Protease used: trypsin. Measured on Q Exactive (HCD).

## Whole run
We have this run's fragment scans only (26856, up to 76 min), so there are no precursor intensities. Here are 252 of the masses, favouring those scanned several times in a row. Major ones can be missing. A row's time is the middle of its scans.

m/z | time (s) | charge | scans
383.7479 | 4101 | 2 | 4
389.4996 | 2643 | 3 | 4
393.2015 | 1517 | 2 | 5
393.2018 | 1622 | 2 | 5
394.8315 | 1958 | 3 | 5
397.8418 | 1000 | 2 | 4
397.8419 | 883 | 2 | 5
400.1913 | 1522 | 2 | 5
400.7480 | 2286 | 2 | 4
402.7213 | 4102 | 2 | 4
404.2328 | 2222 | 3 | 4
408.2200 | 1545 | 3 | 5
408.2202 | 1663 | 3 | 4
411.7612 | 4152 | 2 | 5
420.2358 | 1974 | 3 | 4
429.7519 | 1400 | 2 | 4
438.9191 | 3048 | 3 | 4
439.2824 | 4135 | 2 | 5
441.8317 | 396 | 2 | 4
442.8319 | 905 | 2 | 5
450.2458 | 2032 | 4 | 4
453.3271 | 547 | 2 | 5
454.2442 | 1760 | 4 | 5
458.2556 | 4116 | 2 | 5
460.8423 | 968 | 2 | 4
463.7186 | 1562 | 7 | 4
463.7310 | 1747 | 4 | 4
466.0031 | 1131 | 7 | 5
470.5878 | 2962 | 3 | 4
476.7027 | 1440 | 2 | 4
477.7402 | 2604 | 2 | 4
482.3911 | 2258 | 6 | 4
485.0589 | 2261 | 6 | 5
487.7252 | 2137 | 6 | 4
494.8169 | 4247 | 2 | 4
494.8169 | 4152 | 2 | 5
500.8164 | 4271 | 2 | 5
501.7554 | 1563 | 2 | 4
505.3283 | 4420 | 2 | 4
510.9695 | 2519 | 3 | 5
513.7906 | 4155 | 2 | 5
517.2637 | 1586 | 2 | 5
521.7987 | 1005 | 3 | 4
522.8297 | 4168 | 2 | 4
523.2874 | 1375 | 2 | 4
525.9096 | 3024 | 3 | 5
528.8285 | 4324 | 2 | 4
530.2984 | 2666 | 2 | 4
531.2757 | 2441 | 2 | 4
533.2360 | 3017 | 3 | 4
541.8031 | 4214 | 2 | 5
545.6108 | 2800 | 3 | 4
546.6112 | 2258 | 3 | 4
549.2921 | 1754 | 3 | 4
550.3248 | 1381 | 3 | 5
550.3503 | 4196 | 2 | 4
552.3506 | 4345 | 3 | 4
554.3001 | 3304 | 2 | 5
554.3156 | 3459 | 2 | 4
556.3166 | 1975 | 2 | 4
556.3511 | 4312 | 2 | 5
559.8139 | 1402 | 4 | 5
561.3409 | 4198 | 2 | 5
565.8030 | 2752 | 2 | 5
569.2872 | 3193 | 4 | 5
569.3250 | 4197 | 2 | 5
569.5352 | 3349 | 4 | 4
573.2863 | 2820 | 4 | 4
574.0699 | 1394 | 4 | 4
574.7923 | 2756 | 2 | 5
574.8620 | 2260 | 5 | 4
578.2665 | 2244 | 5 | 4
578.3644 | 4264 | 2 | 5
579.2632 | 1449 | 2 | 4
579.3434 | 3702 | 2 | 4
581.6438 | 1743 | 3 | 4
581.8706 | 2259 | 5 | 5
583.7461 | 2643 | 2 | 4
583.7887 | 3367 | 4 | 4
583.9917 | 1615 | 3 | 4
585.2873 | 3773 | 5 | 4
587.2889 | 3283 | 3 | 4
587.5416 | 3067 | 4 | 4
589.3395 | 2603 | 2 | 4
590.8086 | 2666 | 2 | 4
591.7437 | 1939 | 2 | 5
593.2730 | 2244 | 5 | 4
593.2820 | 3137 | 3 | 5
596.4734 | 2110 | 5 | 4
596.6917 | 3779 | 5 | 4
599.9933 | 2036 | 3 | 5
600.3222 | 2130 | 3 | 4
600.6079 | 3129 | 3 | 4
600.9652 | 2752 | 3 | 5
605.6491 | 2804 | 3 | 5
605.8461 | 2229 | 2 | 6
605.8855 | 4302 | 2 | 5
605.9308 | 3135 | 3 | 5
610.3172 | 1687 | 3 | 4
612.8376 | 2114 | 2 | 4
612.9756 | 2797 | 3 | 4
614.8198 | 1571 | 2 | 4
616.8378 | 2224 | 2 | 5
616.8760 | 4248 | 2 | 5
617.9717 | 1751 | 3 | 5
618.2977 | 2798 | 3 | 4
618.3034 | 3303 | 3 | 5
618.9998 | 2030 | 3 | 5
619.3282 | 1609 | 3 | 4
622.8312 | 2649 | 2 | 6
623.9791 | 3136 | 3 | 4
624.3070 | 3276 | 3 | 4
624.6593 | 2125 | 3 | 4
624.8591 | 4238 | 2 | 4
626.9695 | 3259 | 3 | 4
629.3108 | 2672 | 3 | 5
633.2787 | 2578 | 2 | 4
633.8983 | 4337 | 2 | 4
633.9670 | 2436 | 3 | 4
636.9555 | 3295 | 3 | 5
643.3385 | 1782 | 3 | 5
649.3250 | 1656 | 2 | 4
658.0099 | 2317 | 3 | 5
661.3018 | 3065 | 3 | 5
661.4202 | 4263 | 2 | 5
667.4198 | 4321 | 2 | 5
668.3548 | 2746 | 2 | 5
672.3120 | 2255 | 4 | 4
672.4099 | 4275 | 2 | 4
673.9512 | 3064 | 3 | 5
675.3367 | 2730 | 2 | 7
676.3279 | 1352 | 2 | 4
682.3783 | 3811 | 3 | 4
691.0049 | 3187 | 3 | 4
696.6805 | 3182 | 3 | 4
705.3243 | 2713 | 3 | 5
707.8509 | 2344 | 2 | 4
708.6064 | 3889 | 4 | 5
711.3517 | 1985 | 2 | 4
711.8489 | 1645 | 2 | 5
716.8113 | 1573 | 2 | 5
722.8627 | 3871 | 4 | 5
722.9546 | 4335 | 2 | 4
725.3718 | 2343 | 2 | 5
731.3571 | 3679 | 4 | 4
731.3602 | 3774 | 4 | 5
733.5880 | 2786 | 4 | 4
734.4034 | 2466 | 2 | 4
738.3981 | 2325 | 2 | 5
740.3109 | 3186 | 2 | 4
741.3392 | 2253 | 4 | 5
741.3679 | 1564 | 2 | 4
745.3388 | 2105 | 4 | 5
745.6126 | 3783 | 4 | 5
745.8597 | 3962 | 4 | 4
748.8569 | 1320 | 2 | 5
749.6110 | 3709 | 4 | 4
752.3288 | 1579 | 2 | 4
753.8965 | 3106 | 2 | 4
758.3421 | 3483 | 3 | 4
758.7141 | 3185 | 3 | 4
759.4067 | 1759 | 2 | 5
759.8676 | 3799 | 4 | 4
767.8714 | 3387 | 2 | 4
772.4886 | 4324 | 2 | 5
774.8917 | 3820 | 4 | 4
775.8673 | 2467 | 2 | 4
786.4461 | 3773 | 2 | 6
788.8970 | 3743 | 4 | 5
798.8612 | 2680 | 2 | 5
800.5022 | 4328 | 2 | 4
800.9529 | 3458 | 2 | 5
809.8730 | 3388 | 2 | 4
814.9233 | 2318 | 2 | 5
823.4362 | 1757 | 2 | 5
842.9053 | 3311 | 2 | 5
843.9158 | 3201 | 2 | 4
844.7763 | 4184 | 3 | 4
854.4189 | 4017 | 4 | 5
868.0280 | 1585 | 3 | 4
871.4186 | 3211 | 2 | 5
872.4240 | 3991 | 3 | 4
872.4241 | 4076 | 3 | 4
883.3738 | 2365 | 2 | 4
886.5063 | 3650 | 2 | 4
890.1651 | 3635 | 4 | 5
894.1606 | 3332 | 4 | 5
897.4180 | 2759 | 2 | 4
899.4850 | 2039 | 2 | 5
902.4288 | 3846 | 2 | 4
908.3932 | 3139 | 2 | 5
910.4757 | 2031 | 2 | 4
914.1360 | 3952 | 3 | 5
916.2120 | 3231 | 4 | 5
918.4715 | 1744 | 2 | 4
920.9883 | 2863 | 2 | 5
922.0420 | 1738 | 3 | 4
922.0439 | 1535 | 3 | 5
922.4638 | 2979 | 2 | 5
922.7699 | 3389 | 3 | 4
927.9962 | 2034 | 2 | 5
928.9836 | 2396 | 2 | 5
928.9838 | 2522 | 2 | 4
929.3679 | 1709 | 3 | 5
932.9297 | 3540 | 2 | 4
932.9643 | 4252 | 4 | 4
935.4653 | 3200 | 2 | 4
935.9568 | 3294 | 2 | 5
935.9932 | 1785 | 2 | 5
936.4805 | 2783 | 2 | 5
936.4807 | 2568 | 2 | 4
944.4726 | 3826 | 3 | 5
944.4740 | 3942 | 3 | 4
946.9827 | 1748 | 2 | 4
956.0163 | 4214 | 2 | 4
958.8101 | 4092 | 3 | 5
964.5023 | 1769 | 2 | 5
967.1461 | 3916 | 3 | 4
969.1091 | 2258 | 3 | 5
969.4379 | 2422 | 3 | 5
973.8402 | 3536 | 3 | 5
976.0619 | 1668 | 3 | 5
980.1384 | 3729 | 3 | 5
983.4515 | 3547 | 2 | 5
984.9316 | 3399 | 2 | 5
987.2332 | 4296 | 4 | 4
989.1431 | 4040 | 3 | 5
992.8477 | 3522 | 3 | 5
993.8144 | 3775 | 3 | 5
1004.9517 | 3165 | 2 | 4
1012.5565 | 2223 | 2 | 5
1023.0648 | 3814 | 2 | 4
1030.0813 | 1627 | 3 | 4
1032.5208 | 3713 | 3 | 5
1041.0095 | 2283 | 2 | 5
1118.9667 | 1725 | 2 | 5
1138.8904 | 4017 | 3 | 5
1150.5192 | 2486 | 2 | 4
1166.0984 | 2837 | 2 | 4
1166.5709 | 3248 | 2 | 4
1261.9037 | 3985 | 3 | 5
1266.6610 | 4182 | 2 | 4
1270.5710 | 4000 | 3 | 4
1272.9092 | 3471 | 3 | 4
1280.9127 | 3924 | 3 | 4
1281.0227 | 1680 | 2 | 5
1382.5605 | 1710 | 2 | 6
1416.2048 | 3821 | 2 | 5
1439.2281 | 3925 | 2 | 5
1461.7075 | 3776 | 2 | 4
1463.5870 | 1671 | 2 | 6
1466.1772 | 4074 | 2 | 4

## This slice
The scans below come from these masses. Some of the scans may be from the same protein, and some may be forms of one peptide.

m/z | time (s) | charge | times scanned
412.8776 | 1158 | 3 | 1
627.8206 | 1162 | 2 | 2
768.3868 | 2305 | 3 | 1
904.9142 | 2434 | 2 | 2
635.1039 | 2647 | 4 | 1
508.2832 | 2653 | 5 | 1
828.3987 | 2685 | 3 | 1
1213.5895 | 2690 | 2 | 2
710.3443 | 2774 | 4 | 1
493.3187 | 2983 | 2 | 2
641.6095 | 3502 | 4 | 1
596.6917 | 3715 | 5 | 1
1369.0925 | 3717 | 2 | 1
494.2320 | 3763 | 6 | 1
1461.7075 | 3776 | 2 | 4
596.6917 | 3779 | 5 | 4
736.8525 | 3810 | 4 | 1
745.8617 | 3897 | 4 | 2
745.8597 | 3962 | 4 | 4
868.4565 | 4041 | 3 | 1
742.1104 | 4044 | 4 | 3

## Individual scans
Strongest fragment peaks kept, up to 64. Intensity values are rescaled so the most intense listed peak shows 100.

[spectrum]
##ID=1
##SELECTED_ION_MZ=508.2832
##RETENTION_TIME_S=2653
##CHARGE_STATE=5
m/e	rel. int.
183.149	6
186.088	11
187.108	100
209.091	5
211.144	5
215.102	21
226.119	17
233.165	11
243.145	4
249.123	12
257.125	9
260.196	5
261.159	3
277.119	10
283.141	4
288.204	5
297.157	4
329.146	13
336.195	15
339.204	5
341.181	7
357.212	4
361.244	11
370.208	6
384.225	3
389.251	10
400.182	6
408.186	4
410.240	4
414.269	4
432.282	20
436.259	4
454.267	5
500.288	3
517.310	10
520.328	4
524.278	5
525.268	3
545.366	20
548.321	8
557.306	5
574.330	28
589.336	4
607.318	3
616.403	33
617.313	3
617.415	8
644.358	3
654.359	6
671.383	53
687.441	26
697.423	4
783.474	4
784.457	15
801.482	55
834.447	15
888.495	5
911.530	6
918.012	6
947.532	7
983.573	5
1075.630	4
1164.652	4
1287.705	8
Sequence: IFEANKPLLSHPDKIYPGQTLR (prob. 99%)
Ions assigned:
* 671.383 = y6
* 574.330 = y5
* 834.447 = y7
* 336.195 = y6^2+
* 233.165 = a2
* 389.251 = y3
* 517.310 = y4
* 1287.705 = y11
* 548.321 = internal-PLLSH
* 341.181 = internal-PDK
* 947.532 = y8
* 918.012 = y16^2+
* 654.359 = y6-NH3
* 454.267 = internal-PDKI
* 557.306 = y5-NH3
* 288.204 = y2
* 283.141 = internal-PGQ
* 357.212 = internal-DKI
* 1075.630 = y9
* 644.358 = y11^2+
* 500.288 = y4-NH3
* 261.159 = b2

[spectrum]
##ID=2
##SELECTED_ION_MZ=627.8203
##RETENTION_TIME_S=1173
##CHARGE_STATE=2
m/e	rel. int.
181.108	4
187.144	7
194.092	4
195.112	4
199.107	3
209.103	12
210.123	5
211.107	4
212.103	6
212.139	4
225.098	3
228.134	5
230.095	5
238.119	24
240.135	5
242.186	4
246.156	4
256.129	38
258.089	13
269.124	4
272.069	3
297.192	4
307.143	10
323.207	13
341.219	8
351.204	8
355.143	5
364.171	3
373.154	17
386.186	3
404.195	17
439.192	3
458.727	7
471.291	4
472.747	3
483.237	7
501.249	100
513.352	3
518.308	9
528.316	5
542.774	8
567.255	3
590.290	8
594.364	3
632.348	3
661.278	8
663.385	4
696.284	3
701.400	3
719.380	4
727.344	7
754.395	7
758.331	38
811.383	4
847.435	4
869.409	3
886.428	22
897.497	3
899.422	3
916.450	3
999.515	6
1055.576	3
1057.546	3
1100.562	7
Sequence: GPTIKPC(cam)PPC(cam)K (prob. 99%)
Ions assigned:
* 501.249 = y4
* 758.331 = y6
* 256.129 = b3
* 238.119 = b3-H2O
* 886.428 = y7
* 404.195 = y3
* 258.089 = internal-PC(cam)
* 307.143 = y2
* 351.204 = b4-H2O
* 661.278 = y5
* 483.237 = y4-H2O
* 1100.562 = y9
* 754.395 = b7
* 999.515 = y8
* 230.095 = internal-PC(cam)-CO
* 228.134 = a3
* 355.143 = internal-PC(cam)P
* 242.186 = internal-IK
* 195.112 = internal-PP
* 386.186 = y3-H2O
* 869.409 = y7-NH3
* 594.364 = b6
* 199.107 = internal-PT

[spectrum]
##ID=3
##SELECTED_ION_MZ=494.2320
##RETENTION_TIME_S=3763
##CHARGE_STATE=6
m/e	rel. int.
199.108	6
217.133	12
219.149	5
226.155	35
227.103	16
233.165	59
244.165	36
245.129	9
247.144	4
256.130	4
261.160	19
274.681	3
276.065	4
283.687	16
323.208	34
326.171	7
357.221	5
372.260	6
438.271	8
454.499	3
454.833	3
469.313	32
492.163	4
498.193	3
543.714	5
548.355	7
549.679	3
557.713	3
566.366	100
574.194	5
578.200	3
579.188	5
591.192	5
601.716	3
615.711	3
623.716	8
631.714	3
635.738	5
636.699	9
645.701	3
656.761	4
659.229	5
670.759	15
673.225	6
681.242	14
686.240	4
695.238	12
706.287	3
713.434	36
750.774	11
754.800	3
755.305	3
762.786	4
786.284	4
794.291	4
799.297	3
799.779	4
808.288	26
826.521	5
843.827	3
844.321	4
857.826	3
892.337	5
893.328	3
Sequence: unassigned

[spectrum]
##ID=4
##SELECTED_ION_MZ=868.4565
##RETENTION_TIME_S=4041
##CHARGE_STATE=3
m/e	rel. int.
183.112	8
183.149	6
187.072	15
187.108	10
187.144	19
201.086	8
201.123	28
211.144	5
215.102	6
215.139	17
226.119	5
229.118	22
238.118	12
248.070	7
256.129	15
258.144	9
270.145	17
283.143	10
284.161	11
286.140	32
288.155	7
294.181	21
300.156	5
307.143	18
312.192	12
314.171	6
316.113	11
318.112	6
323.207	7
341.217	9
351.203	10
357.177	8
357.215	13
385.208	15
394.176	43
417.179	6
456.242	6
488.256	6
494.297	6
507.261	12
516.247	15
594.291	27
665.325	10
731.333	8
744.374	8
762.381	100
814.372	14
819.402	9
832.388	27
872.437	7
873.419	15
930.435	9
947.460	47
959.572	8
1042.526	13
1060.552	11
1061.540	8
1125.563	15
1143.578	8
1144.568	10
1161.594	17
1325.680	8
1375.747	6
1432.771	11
Sequence: GDVVMTQTPLTLSVTIGQPASISC(cam)K (prob. 99%)
Ions assigned:
* 762.381 = y7
* 947.460 = y9
* 394.176 = y3
* 201.123 = internal-LS
* 594.291 = y5
* 832.388 = b8
* 294.181 = internal-TPL-H2O
* 187.144 = internal-LT-CO
* 307.143 = y2
* 270.145 = internal-SVT-H2O
* 1161.594 = y11
* 215.139 = internal-LT
* 256.129 = internal-PAS
* 1125.563 = b11-H2O
* 873.419 = y8-NH3
* 814.372 = b8-H2O
* 1042.526 = b10
* 238.118 = internal-PAS-H2O
* 507.261 = y4
* 312.192 = internal-TPL
* 1060.552 = y10
* 1144.568 = y11-NH3
* 187.108 = internal-SV
* 665.325 = y6
* 930.435 = y9-NH3
* 1325.680 = b13-H2O
* 731.333 = b7
* 744.374 = y7-H2O
* 1143.578 = b11
* 183.112 = internal-LS-H2O
* 872.437 = y8-H2O
* 288.155 = internal-SVT
* 248.070 = internal-SC(cam)
* 314.171 = internal-DVV
* 456.242 = internal-PASIS
* 215.102 = internal-DV
* 183.149 = internal-PL-CO
* 211.144 = internal-PL
* 226.119 = internal-QP

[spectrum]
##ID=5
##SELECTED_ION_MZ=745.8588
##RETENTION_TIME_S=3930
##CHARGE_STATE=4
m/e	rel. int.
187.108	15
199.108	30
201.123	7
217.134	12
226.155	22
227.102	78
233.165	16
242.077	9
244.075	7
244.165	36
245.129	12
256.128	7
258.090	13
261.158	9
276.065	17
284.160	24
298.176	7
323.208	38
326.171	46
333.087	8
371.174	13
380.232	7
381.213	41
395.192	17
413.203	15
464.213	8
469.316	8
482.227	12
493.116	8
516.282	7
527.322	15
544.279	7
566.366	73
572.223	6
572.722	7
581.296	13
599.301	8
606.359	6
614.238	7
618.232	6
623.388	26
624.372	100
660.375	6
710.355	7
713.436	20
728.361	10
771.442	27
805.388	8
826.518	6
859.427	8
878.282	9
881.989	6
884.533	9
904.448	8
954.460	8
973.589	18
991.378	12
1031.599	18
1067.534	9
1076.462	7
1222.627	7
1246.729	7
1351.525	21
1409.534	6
Sequence: DC(cam)GC(cam)KPC(cam)IC(cam)TVPEVSSVFIFPPK(cm)PK (prob. 45%)
Ions assigned:
* 624.372 = y5
* 326.171 = internal-VPE
* 381.213 = internal-PPK(cm)
* 244.165 = y2
* 771.442 = y6
* 226.155 = y2-H2O
* 1351.525 = b11
* 1031.599 = y8
* 276.065 = b2
* 527.322 = y4
* 413.203 = internal-PEVS
* 371.174 = internal-PC(cam)I
* 991.378 = b8
* 884.533 = y7
* 333.087 = b3
* 493.116 = b4
* 599.301 = internal-PEVSSV
* 298.176 = internal-TVP

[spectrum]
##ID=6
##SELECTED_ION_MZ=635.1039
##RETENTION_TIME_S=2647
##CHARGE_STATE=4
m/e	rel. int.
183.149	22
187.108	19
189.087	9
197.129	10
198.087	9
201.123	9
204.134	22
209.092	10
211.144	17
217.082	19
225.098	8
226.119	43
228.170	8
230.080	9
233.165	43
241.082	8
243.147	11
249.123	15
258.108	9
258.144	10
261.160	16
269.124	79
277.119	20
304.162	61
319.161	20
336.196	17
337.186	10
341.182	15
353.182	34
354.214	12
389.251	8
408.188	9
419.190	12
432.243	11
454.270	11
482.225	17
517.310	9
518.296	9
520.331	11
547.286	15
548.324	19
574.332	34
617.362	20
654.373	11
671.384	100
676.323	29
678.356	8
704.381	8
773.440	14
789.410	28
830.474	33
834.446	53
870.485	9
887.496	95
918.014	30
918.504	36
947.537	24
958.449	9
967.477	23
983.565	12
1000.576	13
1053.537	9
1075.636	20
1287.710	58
The same neutral mass as scan 1, at another charge and at about the same time. Recurring here: scan 1's y5, y6, y6^2+, y7, y8, y9, y11 and y16^2+.
Sequence: IFEANKPLLSHPDKIYPGQTLR (prob. 90%)
Ions assigned:
* 671.384 = y6
* 1287.710 = y11
* 834.446 = y7
* 233.165 = a2
* 574.332 = y5
* 918.014 = y16^2+
* 947.537 = y8
* 1075.636 = y9
* 336.196 = y6^2+
* 261.160 = b2
* 341.182 = internal-PDK
* 243.147 = b2-H2O
* 454.270 = internal-PDKI
* 517.310 = y4
* 389.251 = y3

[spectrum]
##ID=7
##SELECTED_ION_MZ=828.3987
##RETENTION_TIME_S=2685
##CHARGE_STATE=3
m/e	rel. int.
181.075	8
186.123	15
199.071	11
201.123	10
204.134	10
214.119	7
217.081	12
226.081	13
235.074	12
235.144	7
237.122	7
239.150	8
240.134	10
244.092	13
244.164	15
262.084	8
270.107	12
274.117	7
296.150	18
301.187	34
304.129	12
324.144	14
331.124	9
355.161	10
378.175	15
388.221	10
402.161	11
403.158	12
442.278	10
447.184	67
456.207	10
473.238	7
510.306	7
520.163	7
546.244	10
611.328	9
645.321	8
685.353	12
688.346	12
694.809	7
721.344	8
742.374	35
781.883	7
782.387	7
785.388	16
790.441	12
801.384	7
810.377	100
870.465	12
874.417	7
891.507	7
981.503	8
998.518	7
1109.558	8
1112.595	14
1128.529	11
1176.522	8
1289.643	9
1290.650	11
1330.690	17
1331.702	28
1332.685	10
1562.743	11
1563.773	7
Sequence: no reliable match

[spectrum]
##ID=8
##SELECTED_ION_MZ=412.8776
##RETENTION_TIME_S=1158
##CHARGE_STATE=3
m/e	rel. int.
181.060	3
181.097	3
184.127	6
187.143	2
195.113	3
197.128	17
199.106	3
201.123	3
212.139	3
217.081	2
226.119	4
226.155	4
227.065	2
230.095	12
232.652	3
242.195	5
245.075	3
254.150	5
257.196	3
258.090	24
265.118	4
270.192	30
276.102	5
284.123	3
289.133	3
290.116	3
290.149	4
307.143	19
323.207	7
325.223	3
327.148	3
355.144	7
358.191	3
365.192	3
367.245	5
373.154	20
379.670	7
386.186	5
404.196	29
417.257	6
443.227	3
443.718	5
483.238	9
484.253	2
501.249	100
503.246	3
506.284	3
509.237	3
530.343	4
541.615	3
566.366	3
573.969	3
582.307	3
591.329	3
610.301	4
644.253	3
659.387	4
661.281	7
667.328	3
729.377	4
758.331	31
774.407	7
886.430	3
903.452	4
Against scan 2, this peptide measures about 18.02 Da lighter. Recurring here: that scan's y2, y3, y4, y5, y6 and y7.
Sequence: GPT(-h2o)IKPC(cam)PPC(cam)K (prob. 85%)
Ions assigned:
* 501.249 = y4
* 758.331 = y6
* 404.196 = y3
* 258.090 = internal-PC(cam)
* 307.143 = y2
* 197.128 = internal-T(-h2o)I
* 230.095 = internal-PC(cam)-CO
* 483.238 = y4-H2O
* 355.144 = internal-PC(cam)P
* 661.281 = y5
* 379.670 = y6^2+
* 386.186 = y3-H2O
* 443.718 = y7^2+
* 226.155 = internal-KP
* 644.253 = y5-NH3
* 195.113 = internal-PP
* 886.430 = y7
* 325.223 = internal-T(-h2o)IK
* 289.133 = y2-H2O
* 290.116 = y2-NH3
* 181.097 = internal-PT(-h2o)

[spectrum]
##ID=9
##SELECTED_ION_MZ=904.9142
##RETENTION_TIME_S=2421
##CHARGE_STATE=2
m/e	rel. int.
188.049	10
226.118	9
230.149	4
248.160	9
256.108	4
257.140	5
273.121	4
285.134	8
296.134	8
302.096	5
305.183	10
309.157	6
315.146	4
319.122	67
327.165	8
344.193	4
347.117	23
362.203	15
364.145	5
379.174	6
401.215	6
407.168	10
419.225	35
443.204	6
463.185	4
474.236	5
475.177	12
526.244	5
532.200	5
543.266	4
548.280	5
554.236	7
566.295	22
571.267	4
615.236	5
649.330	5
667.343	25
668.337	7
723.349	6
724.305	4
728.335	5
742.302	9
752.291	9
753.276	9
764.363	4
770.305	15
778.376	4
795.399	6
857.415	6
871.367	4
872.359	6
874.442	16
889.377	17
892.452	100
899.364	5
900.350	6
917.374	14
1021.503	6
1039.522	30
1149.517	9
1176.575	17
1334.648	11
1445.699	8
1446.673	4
Sequence: C(cam)WQGTHFPQTFGGGTK (prob. 99%)
Ions assigned:
* 892.452 = y9
* 319.122 = a2
* 419.225 = y5
* 1039.522 = y10
* 667.343 = y7
* 347.117 = b2
* 566.295 = y6
* 889.377 = a7
* 1176.575 = y11
* 874.442 = y9-H2O
* 770.305 = b6
* 362.203 = y4
* 917.374 = b7
* 475.177 = b3
* 1334.648 = y13
* 305.183 = y3
* 248.160 = y2
* 752.291 = b6-H2O
* 226.118 = internal-PQ
* 753.276 = b6-NH3
* 285.134 = internal-HF
* 296.134 = internal-GTH
* 327.165 = internal-PQT
* 443.204 = internal-GTHF
* 1021.503 = y10-H2O
* 309.157 = internal-PQT-H2O
* 900.350 = b7-NH3
* 723.349 = y14-NH3^2+
* 795.399 = y8
* 401.215 = y5-H2O
* 257.140 = internal-HF-CO
* 532.200 = b4
* 548.280 = y6-H2O
* 649.330 = y7-H2O
* 615.236 = b5-H2O
* 899.364 = b7-H2O
* 474.236 = internal-FPQT
* 315.146 = internal-WQ
* 724.305 = b12^2+
* 778.376 = y8-NH3
* 344.193 = y4-H2O
* 273.121 = internal-GGGT
* 230.149 = y2-H2O

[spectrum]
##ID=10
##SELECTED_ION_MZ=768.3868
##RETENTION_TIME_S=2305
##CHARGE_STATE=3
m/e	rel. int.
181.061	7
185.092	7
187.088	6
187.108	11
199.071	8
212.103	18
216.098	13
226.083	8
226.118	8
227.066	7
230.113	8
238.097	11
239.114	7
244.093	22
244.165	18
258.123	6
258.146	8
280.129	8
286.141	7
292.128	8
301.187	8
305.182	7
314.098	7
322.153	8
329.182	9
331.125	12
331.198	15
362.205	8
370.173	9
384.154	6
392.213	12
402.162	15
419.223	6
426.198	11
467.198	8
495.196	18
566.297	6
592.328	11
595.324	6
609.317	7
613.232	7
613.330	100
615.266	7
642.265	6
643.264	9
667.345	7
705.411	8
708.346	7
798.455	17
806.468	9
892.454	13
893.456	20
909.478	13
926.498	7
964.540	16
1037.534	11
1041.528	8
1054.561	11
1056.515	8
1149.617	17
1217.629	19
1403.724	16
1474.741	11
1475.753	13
Sequence: ASQDVGTAVAWYQQK(cam)PGQSPK (prob. 90%)
Ions assigned:
* 613.330 = y6
* 244.093 = internal-QD
* 893.456 = y16-NH3^2+
* 1217.629 = y10
* 212.103 = internal-GTA-H2O
* 244.165 = y2
* 798.455 = y7
* 331.198 = y3
* 402.162 = b4
* 216.098 = internal-SQ
* 1475.753 = y12 isotope
* 909.478 = y8-NH3
* 331.125 = internal-SQD
* 1054.561 = y9
* 1474.741 = y12
* 1037.534 = y9-NH3
* 370.173 = internal-PGQS
* 329.182 = internal-VGTA
* 230.113 = internal-GTA
* 258.146 = internal-VGT
* 292.128 = internal-YQ
* 926.498 = y8
* 185.092 = internal-SP
* 609.317 = y10^2+
* 258.123 = internal-AW
* 384.154 = b4-H2O
* 595.324 = y6-H2O

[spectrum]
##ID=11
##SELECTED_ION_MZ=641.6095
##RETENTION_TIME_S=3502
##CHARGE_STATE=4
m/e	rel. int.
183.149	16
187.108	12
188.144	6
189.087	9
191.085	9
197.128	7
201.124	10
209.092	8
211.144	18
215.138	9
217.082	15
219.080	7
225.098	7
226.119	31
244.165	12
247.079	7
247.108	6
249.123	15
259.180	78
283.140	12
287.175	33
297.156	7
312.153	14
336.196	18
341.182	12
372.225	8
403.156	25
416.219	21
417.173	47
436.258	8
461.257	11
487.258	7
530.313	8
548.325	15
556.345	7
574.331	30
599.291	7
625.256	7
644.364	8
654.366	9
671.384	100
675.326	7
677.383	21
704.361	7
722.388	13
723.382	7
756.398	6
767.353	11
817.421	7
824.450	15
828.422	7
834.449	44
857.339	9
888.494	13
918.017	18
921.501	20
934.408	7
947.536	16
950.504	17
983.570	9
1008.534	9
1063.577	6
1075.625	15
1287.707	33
Relative to scan 6, the neutral mass is about 26.02 Da heavier. Recurring here: that scan's y5, y6, y6^2+, y7, y8, y9, y11 and y16^2+. Shifted by that mass: that scan's b2 to 287.175.
Sequence: (+26)-IFEANKPLLSHPDKIYPGQTLR (prob. 85%)
Ions assigned:
* 671.384 = y6
* 259.180 = a2
* 834.449 = y7
* 1287.707 = y11
* 287.175 = b2
* 574.331 = y5
* 416.219 = b3
* 211.144 = internal-PL
* 336.196 = y6^2+
* 918.017 = y16^2+
* 947.536 = y8
* 183.149 = internal-PL-CO
* 1075.625 = y9
* 341.182 = internal-PDK
* 283.140 = internal-PGQ
* 201.124 = internal-LS
* 215.138 = internal-TL
* 372.225 = y3-NH3
* 197.128 = internal-TL-H2O
* 487.258 = b4
* 817.421 = y7-NH3
* 225.098 = internal-SH
* 756.398 = y13^2+

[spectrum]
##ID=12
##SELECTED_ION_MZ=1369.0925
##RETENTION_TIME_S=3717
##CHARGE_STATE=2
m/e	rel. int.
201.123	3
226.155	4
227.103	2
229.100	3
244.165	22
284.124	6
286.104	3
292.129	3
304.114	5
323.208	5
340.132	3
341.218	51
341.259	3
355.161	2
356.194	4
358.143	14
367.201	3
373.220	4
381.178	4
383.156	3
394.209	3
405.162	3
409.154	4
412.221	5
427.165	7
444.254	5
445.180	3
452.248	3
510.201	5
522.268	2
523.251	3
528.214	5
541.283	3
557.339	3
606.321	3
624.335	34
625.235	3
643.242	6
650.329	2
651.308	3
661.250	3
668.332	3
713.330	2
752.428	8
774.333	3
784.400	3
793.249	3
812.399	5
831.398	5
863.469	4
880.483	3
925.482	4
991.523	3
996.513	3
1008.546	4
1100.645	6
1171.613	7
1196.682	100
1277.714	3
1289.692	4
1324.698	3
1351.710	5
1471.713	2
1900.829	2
Sequence: C(pyrocam)ITSTDIDDDM(ox)NWYQQKPGEPPK (prob. 70%)
Ions assigned:
* 341.218 = y3
* 624.335 = y6
* 244.165 = y2
* 358.143 = b3
* 752.428 = y7
* 1171.613 = y10
* 427.165 = b4-H2O
* 284.124 = internal-PGE
* 643.242 = b6-H2O
* 412.221 = internal-KPGE
* 323.208 = y3-H2O
* 528.214 = b5-H2O
* 304.114 = internal-STD
* 226.155 = y2-H2O
* 863.469 = y8-NH3
* 1008.546 = y9
* 381.178 = internal-PGEP
* 286.104 = internal-STD-H2O
* 445.180 = b4
* 774.333 = b7
* 405.162 = internal-TSTD
* 229.100 = a2
* 661.250 = b6
* 880.483 = y8
* 606.321 = y6-H2O
* 991.523 = y9-NH3
* 340.132 = b3-H2O
* 452.248 = y4-H2O
* 292.129 = internal-YQ
* 227.103 = internal-EP

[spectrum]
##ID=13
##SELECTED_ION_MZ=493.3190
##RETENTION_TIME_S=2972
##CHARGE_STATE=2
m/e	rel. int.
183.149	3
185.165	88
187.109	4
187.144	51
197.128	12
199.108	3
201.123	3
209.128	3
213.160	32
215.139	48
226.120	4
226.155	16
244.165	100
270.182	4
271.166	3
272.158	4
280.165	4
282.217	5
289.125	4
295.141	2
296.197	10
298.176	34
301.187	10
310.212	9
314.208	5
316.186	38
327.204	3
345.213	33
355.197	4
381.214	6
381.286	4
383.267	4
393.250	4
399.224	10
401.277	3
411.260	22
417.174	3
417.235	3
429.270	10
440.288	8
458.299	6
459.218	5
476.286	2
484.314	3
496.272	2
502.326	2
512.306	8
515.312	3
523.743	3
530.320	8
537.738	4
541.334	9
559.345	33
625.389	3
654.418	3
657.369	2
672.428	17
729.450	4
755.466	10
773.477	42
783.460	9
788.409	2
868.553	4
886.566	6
Sequence: LVTAVILEK (prob. 85%)
Ions assigned:
* 185.165 = a2
* 773.477 = y7
* 213.160 = b2
* 672.428 = y6
* 755.466 = y7-H2O
* 296.197 = b3-H2O
* 314.208 = b3
* 654.418 = y6-H2O
* 484.314 = b5
* 502.326 = y4

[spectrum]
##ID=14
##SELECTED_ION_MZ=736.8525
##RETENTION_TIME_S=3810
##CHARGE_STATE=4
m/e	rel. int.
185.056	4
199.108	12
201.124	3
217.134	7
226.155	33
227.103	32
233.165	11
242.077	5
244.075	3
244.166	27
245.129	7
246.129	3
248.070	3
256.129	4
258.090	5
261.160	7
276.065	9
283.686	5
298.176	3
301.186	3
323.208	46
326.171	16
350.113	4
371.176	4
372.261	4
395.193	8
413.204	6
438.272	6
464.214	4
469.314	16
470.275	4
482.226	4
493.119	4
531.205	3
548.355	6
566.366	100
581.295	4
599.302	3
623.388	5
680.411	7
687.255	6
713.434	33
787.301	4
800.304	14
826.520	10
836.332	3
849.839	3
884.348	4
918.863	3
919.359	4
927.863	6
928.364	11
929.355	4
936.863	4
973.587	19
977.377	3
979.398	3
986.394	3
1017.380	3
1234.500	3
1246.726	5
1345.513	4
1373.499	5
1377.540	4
Sequence: no confident match

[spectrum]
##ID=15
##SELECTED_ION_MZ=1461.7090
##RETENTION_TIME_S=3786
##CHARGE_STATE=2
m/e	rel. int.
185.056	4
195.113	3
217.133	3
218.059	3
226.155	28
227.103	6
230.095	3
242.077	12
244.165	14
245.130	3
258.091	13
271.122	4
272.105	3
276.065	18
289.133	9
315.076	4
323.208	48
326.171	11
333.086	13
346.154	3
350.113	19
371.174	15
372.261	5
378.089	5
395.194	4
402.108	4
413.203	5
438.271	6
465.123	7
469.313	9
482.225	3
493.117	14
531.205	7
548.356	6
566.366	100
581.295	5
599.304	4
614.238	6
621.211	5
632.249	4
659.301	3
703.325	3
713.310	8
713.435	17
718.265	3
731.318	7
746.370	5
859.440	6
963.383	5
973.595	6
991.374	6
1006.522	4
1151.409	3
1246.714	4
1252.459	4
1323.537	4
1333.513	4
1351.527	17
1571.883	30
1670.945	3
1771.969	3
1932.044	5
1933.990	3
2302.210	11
Sequence: DC(cam)GC(cam)KPC(cam)IC(cam)TVPEVSSVFIFPPKPK (prob. 99%)
Ions assigned:
* 566.366 = y5
* 323.208 = internal-PPK
* 1571.883 = y14
* 226.155 = y2-H2O
* 276.065 = b2
* 713.435 = y6
* 1351.527 = b11
* 371.174 = internal-PC(cam)I
* 493.117 = b4
* 244.165 = y2
* 258.091 = internal-PC(cam)
* 333.086 = b3
* 326.171 = internal-VPE
* 2302.210 = y20
* 289.133 = internal-C(cam)K
* 469.313 = y4
* 731.318 = internal-PC(cam)IC(cam)TV
* 531.205 = internal-PC(cam)IC(cam)
* 465.123 = a4
* 991.374 = b8
* 227.103 = internal-PE
* 973.595 = y8
* 963.383 = a8
* 1932.044 = y17
* 413.203 = internal-PEVS
* 621.211 = b5
* 372.261 = y3
* 378.089 = internal-C(cam)GC(cam)
* 632.249 = internal-PC(cam)IC(cam)T
* 599.304 = internal-PEVSSV
* 315.076 = b3-H2O
* 1252.459 = b10
* 1323.537 = a11
* 1246.714 = y11
* 1333.513 = b11-H2O
* 245.130 = internal-FP
* 1670.945 = y15
* 218.059 = internal-C(cam)G
* 346.154 = internal-GC(cam)K
* 217.133 = internal-FP-CO
* 718.265 = b6
* 1151.409 = b9
* 230.095 = internal-PC(cam)-CO
* 195.113 = internal-PP

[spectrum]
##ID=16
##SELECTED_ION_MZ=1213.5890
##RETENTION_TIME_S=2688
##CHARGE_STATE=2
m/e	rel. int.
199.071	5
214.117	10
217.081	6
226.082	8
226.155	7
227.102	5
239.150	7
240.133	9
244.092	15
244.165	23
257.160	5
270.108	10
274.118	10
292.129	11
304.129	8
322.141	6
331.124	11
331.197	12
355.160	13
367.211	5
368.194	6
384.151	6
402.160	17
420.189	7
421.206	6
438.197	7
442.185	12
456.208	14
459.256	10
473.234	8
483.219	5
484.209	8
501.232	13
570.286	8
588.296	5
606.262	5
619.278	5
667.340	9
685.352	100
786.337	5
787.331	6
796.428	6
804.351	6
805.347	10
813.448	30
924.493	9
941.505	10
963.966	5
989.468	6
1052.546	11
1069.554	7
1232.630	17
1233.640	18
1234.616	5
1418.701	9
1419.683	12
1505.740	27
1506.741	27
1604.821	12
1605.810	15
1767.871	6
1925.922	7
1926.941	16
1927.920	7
Sequence: ASENVGTYVSWYQQKPEQSPK (prob. 99%)
Ions assigned:
* 685.352 = y6
* 813.448 = y7
* 1506.741 = y12 isotope
* 1505.740 = y12
* 244.165 = y2
* 1233.640 = y10 isotope
* 1232.630 = y10
* 402.160 = b4
* 1926.941 = y16 isotope
* 244.092 = internal-EN
* 501.232 = b5
* 355.160 = internal-PEQ
* 331.197 = y3
* 1604.821 = y13
* 1052.546 = y9-NH3
* 331.124 = internal-SEN
* 292.129 = internal-YQ
* 214.117 = internal-NV
* 805.347 = b8-NH3
* 274.118 = internal-SW
* 270.108 = b3-H2O
* 941.505 = y8
* 459.256 = y4
* 1418.701 = y11
* 667.340 = y6-H2O
* 304.129 = internal-GTY-H2O
* 484.209 = b5-NH3
* 473.234 = a5
* 226.082 = internal-EN-H2O
* 570.286 = y5-H2O
* 226.155 = y2-H2O
* 1925.922 = y16
* 1069.554 = y9
* 420.189 = internal-YQQ
* 421.206 = internal-VGTY
* 1767.871 = y14
* 322.141 = internal-GTY
* 384.151 = b4-H2O
* 217.081 = internal-SE
* 796.428 = y7-NH3
* 804.351 = b8-H2O
* 588.296 = y5
* 257.160 = internal-QK
* 483.219 = b5-H2O
* 199.071 = internal-SE-H2O
* 227.102 = internal-PE

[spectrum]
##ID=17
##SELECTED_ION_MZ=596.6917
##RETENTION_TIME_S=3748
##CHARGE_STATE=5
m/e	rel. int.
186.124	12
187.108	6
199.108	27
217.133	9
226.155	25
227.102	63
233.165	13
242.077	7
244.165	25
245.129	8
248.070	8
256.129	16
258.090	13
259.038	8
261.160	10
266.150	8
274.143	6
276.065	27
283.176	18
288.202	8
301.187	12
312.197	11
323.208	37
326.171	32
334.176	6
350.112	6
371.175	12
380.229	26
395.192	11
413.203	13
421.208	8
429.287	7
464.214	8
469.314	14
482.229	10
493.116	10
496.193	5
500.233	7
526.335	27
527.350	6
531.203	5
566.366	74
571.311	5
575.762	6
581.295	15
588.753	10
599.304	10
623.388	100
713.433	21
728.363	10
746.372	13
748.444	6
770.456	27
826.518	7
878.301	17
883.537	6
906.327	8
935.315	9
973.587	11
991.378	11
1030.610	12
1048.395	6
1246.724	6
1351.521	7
Sequence: none found

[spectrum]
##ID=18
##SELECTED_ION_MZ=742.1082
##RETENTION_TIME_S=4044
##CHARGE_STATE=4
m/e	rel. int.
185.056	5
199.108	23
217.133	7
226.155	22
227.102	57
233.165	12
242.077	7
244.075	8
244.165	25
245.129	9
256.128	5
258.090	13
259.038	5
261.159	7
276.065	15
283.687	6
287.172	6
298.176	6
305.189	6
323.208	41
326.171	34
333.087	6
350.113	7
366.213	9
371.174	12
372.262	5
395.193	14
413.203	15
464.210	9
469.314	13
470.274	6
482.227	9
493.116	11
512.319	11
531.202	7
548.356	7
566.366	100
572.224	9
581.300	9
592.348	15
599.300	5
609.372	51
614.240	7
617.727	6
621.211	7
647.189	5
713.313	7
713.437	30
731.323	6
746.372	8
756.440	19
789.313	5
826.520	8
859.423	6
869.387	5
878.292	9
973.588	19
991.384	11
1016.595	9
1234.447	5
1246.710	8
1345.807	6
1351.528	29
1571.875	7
Sequence: unassigned

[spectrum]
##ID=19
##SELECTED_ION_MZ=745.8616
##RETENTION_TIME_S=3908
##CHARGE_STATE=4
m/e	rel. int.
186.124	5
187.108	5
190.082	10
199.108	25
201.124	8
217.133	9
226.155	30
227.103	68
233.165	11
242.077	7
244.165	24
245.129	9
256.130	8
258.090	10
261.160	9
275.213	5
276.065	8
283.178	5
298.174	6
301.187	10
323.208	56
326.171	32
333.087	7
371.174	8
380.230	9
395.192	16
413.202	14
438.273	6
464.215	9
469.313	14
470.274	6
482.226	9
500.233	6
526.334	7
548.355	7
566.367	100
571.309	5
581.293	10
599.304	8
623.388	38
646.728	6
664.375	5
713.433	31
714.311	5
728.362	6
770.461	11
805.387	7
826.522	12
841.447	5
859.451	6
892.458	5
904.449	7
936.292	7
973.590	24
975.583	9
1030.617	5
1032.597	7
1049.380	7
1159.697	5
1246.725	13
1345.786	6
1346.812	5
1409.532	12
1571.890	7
Against scan 15, this peptide measures about 58.01 Da heavier. Recurring here: scan 15's b3, y2, y4, y5, y6, y8, y11 and y14. Shifted by that mass: scan 15's b8 to 1049.380, b11 to 1409.532.
Sequence: DC(cam)GC(cam)K(cm)PC(cam)IC(cam)TVPEVSSVFIFPPKPK (prob. 70%)
Ions assigned:
* 566.367 = y5
* 323.208 = internal-PPK
* 326.171 = internal-VPE
* 713.433 = y6
* 226.155 = y2-H2O
* 244.165 = y2
* 973.590 = y8
* 469.313 = y4
* 413.202 = internal-PEVS
* 1246.725 = y11
* 1409.532 = b11
* 826.522 = y7
* 599.304 = internal-PEVSSV
* 371.174 = internal-PC(cam)I
* 276.065 = b2
* 1049.380 = b8
* 1571.890 = y14
* 333.087 = b3
* 936.292 = b7
* 1345.786 = y12
* 500.233 = internal-PEVSS
* 646.728 = b10-H2O^2+
* 470.274 = internal-FPPK
* 1159.697 = y10

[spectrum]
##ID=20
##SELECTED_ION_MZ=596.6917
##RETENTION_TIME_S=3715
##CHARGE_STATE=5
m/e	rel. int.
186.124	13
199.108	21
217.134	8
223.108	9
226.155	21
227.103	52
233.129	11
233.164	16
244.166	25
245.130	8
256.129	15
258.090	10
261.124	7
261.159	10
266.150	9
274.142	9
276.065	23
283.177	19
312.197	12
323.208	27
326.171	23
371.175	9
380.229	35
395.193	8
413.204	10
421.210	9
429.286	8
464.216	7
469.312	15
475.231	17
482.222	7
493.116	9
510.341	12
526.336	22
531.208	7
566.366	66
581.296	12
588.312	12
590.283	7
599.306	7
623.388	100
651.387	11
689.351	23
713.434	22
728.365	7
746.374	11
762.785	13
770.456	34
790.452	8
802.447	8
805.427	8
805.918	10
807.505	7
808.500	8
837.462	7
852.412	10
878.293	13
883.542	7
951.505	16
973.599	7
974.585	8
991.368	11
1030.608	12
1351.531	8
Relative to scan 15, this peptide measures about 57.02 Da heavier. The peaks in common include scan 15's b2, b4, b11 and y2. Shifted by that mass: scan 15's y3 to 429.286, y4 to 526.336, y5 to 623.388, y6 to 770.456, y8 to 1030.608.
Sequence: DC(cam)GC(cam)KPC(cam)IC(cam)TVPEVSSVFIFPPK(cam)PK (prob. 75%)
Ions assigned:
* 623.388 = y5
* 380.229 = internal-PPK(cam)
* 770.456 = y6
* 244.166 = y2
* 326.171 = internal-VPE
* 276.065 = b2
* 526.336 = y4
* 226.155 = y2-H2O
* 256.129 = internal-VSS-H2O
* 878.293 = b7
* 1030.608 = y8
* 312.197 = y5^2+
* 413.204 = internal-PEVS
* 371.175 = internal-PC(cam)I
* 421.210 = internal-SSVF
* 274.142 = internal-VSS
* 493.116 = b4
* 1351.531 = b11
* 429.286 = y3
* 531.208 = internal-PC(cam)IC(cam)
* 599.306 = internal-PEVSSV
* 883.542 = y7

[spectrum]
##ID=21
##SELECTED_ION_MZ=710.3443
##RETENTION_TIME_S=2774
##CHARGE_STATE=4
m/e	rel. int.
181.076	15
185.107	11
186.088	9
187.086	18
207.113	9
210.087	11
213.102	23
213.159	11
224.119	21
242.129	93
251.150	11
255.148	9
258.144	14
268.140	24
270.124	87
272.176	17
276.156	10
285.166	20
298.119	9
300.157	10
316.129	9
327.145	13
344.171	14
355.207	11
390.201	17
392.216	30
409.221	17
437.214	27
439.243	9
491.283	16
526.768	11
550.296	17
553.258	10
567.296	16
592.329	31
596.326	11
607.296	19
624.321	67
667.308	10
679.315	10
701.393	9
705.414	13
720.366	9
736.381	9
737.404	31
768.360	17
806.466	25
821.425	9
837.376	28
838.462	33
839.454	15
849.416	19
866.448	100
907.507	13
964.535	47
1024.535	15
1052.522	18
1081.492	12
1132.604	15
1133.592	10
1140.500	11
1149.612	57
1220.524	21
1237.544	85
Sequence: unidentified

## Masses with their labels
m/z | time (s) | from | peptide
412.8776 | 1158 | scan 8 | GPT(-h2o)IKPC(cam)PPC(cam)K
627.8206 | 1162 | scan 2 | GPTIKPC(cam)PPC(cam)K
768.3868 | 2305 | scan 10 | ASQDVGTAVAWYQQK(cam)PGQSPK
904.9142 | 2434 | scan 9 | C(cam)WQGTHFPQTFGGGTK
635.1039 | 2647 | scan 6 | IFEANKPLLSHPDKIYPGQTLR
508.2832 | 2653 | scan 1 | IFEANKPLLSHPDKIYPGQTLR
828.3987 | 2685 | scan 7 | no label
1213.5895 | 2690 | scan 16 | ASENVGTYVSWYQQKPEQSPK
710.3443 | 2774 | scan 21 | no label
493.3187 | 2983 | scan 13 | LVTAVILEK
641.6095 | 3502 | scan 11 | (+26)-IFEANKPLLSHPDKIYPGQTLR
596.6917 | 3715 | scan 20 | DC(cam)GC(cam)KPC(cam)IC(cam)TVPEVSSVFIFPPK(cam)PK (uncertain)
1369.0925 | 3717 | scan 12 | C(pyrocam)ITSTDIDDDM(ox)NWYQQKPGEPPK (uncertain)
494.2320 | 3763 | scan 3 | no label
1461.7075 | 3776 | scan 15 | DC(cam)GC(cam)KPC(cam)IC(cam)TVPEVSSVFIFPPKPK
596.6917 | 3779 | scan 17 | no label
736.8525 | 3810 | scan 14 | no label
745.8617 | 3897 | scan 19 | DC(cam)GC(cam)K(cm)PC(cam)IC(cam)TVPEVSSVFIFPPKPK (uncertain)
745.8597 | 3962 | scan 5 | DC(cam)GC(cam)KPC(cam)IC(cam)TVPEVSSVFIFPPK(cm)PK (only a guess)
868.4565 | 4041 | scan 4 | GDVVMTQTPLTLSVTIGQPASISC(cam)K
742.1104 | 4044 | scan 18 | no label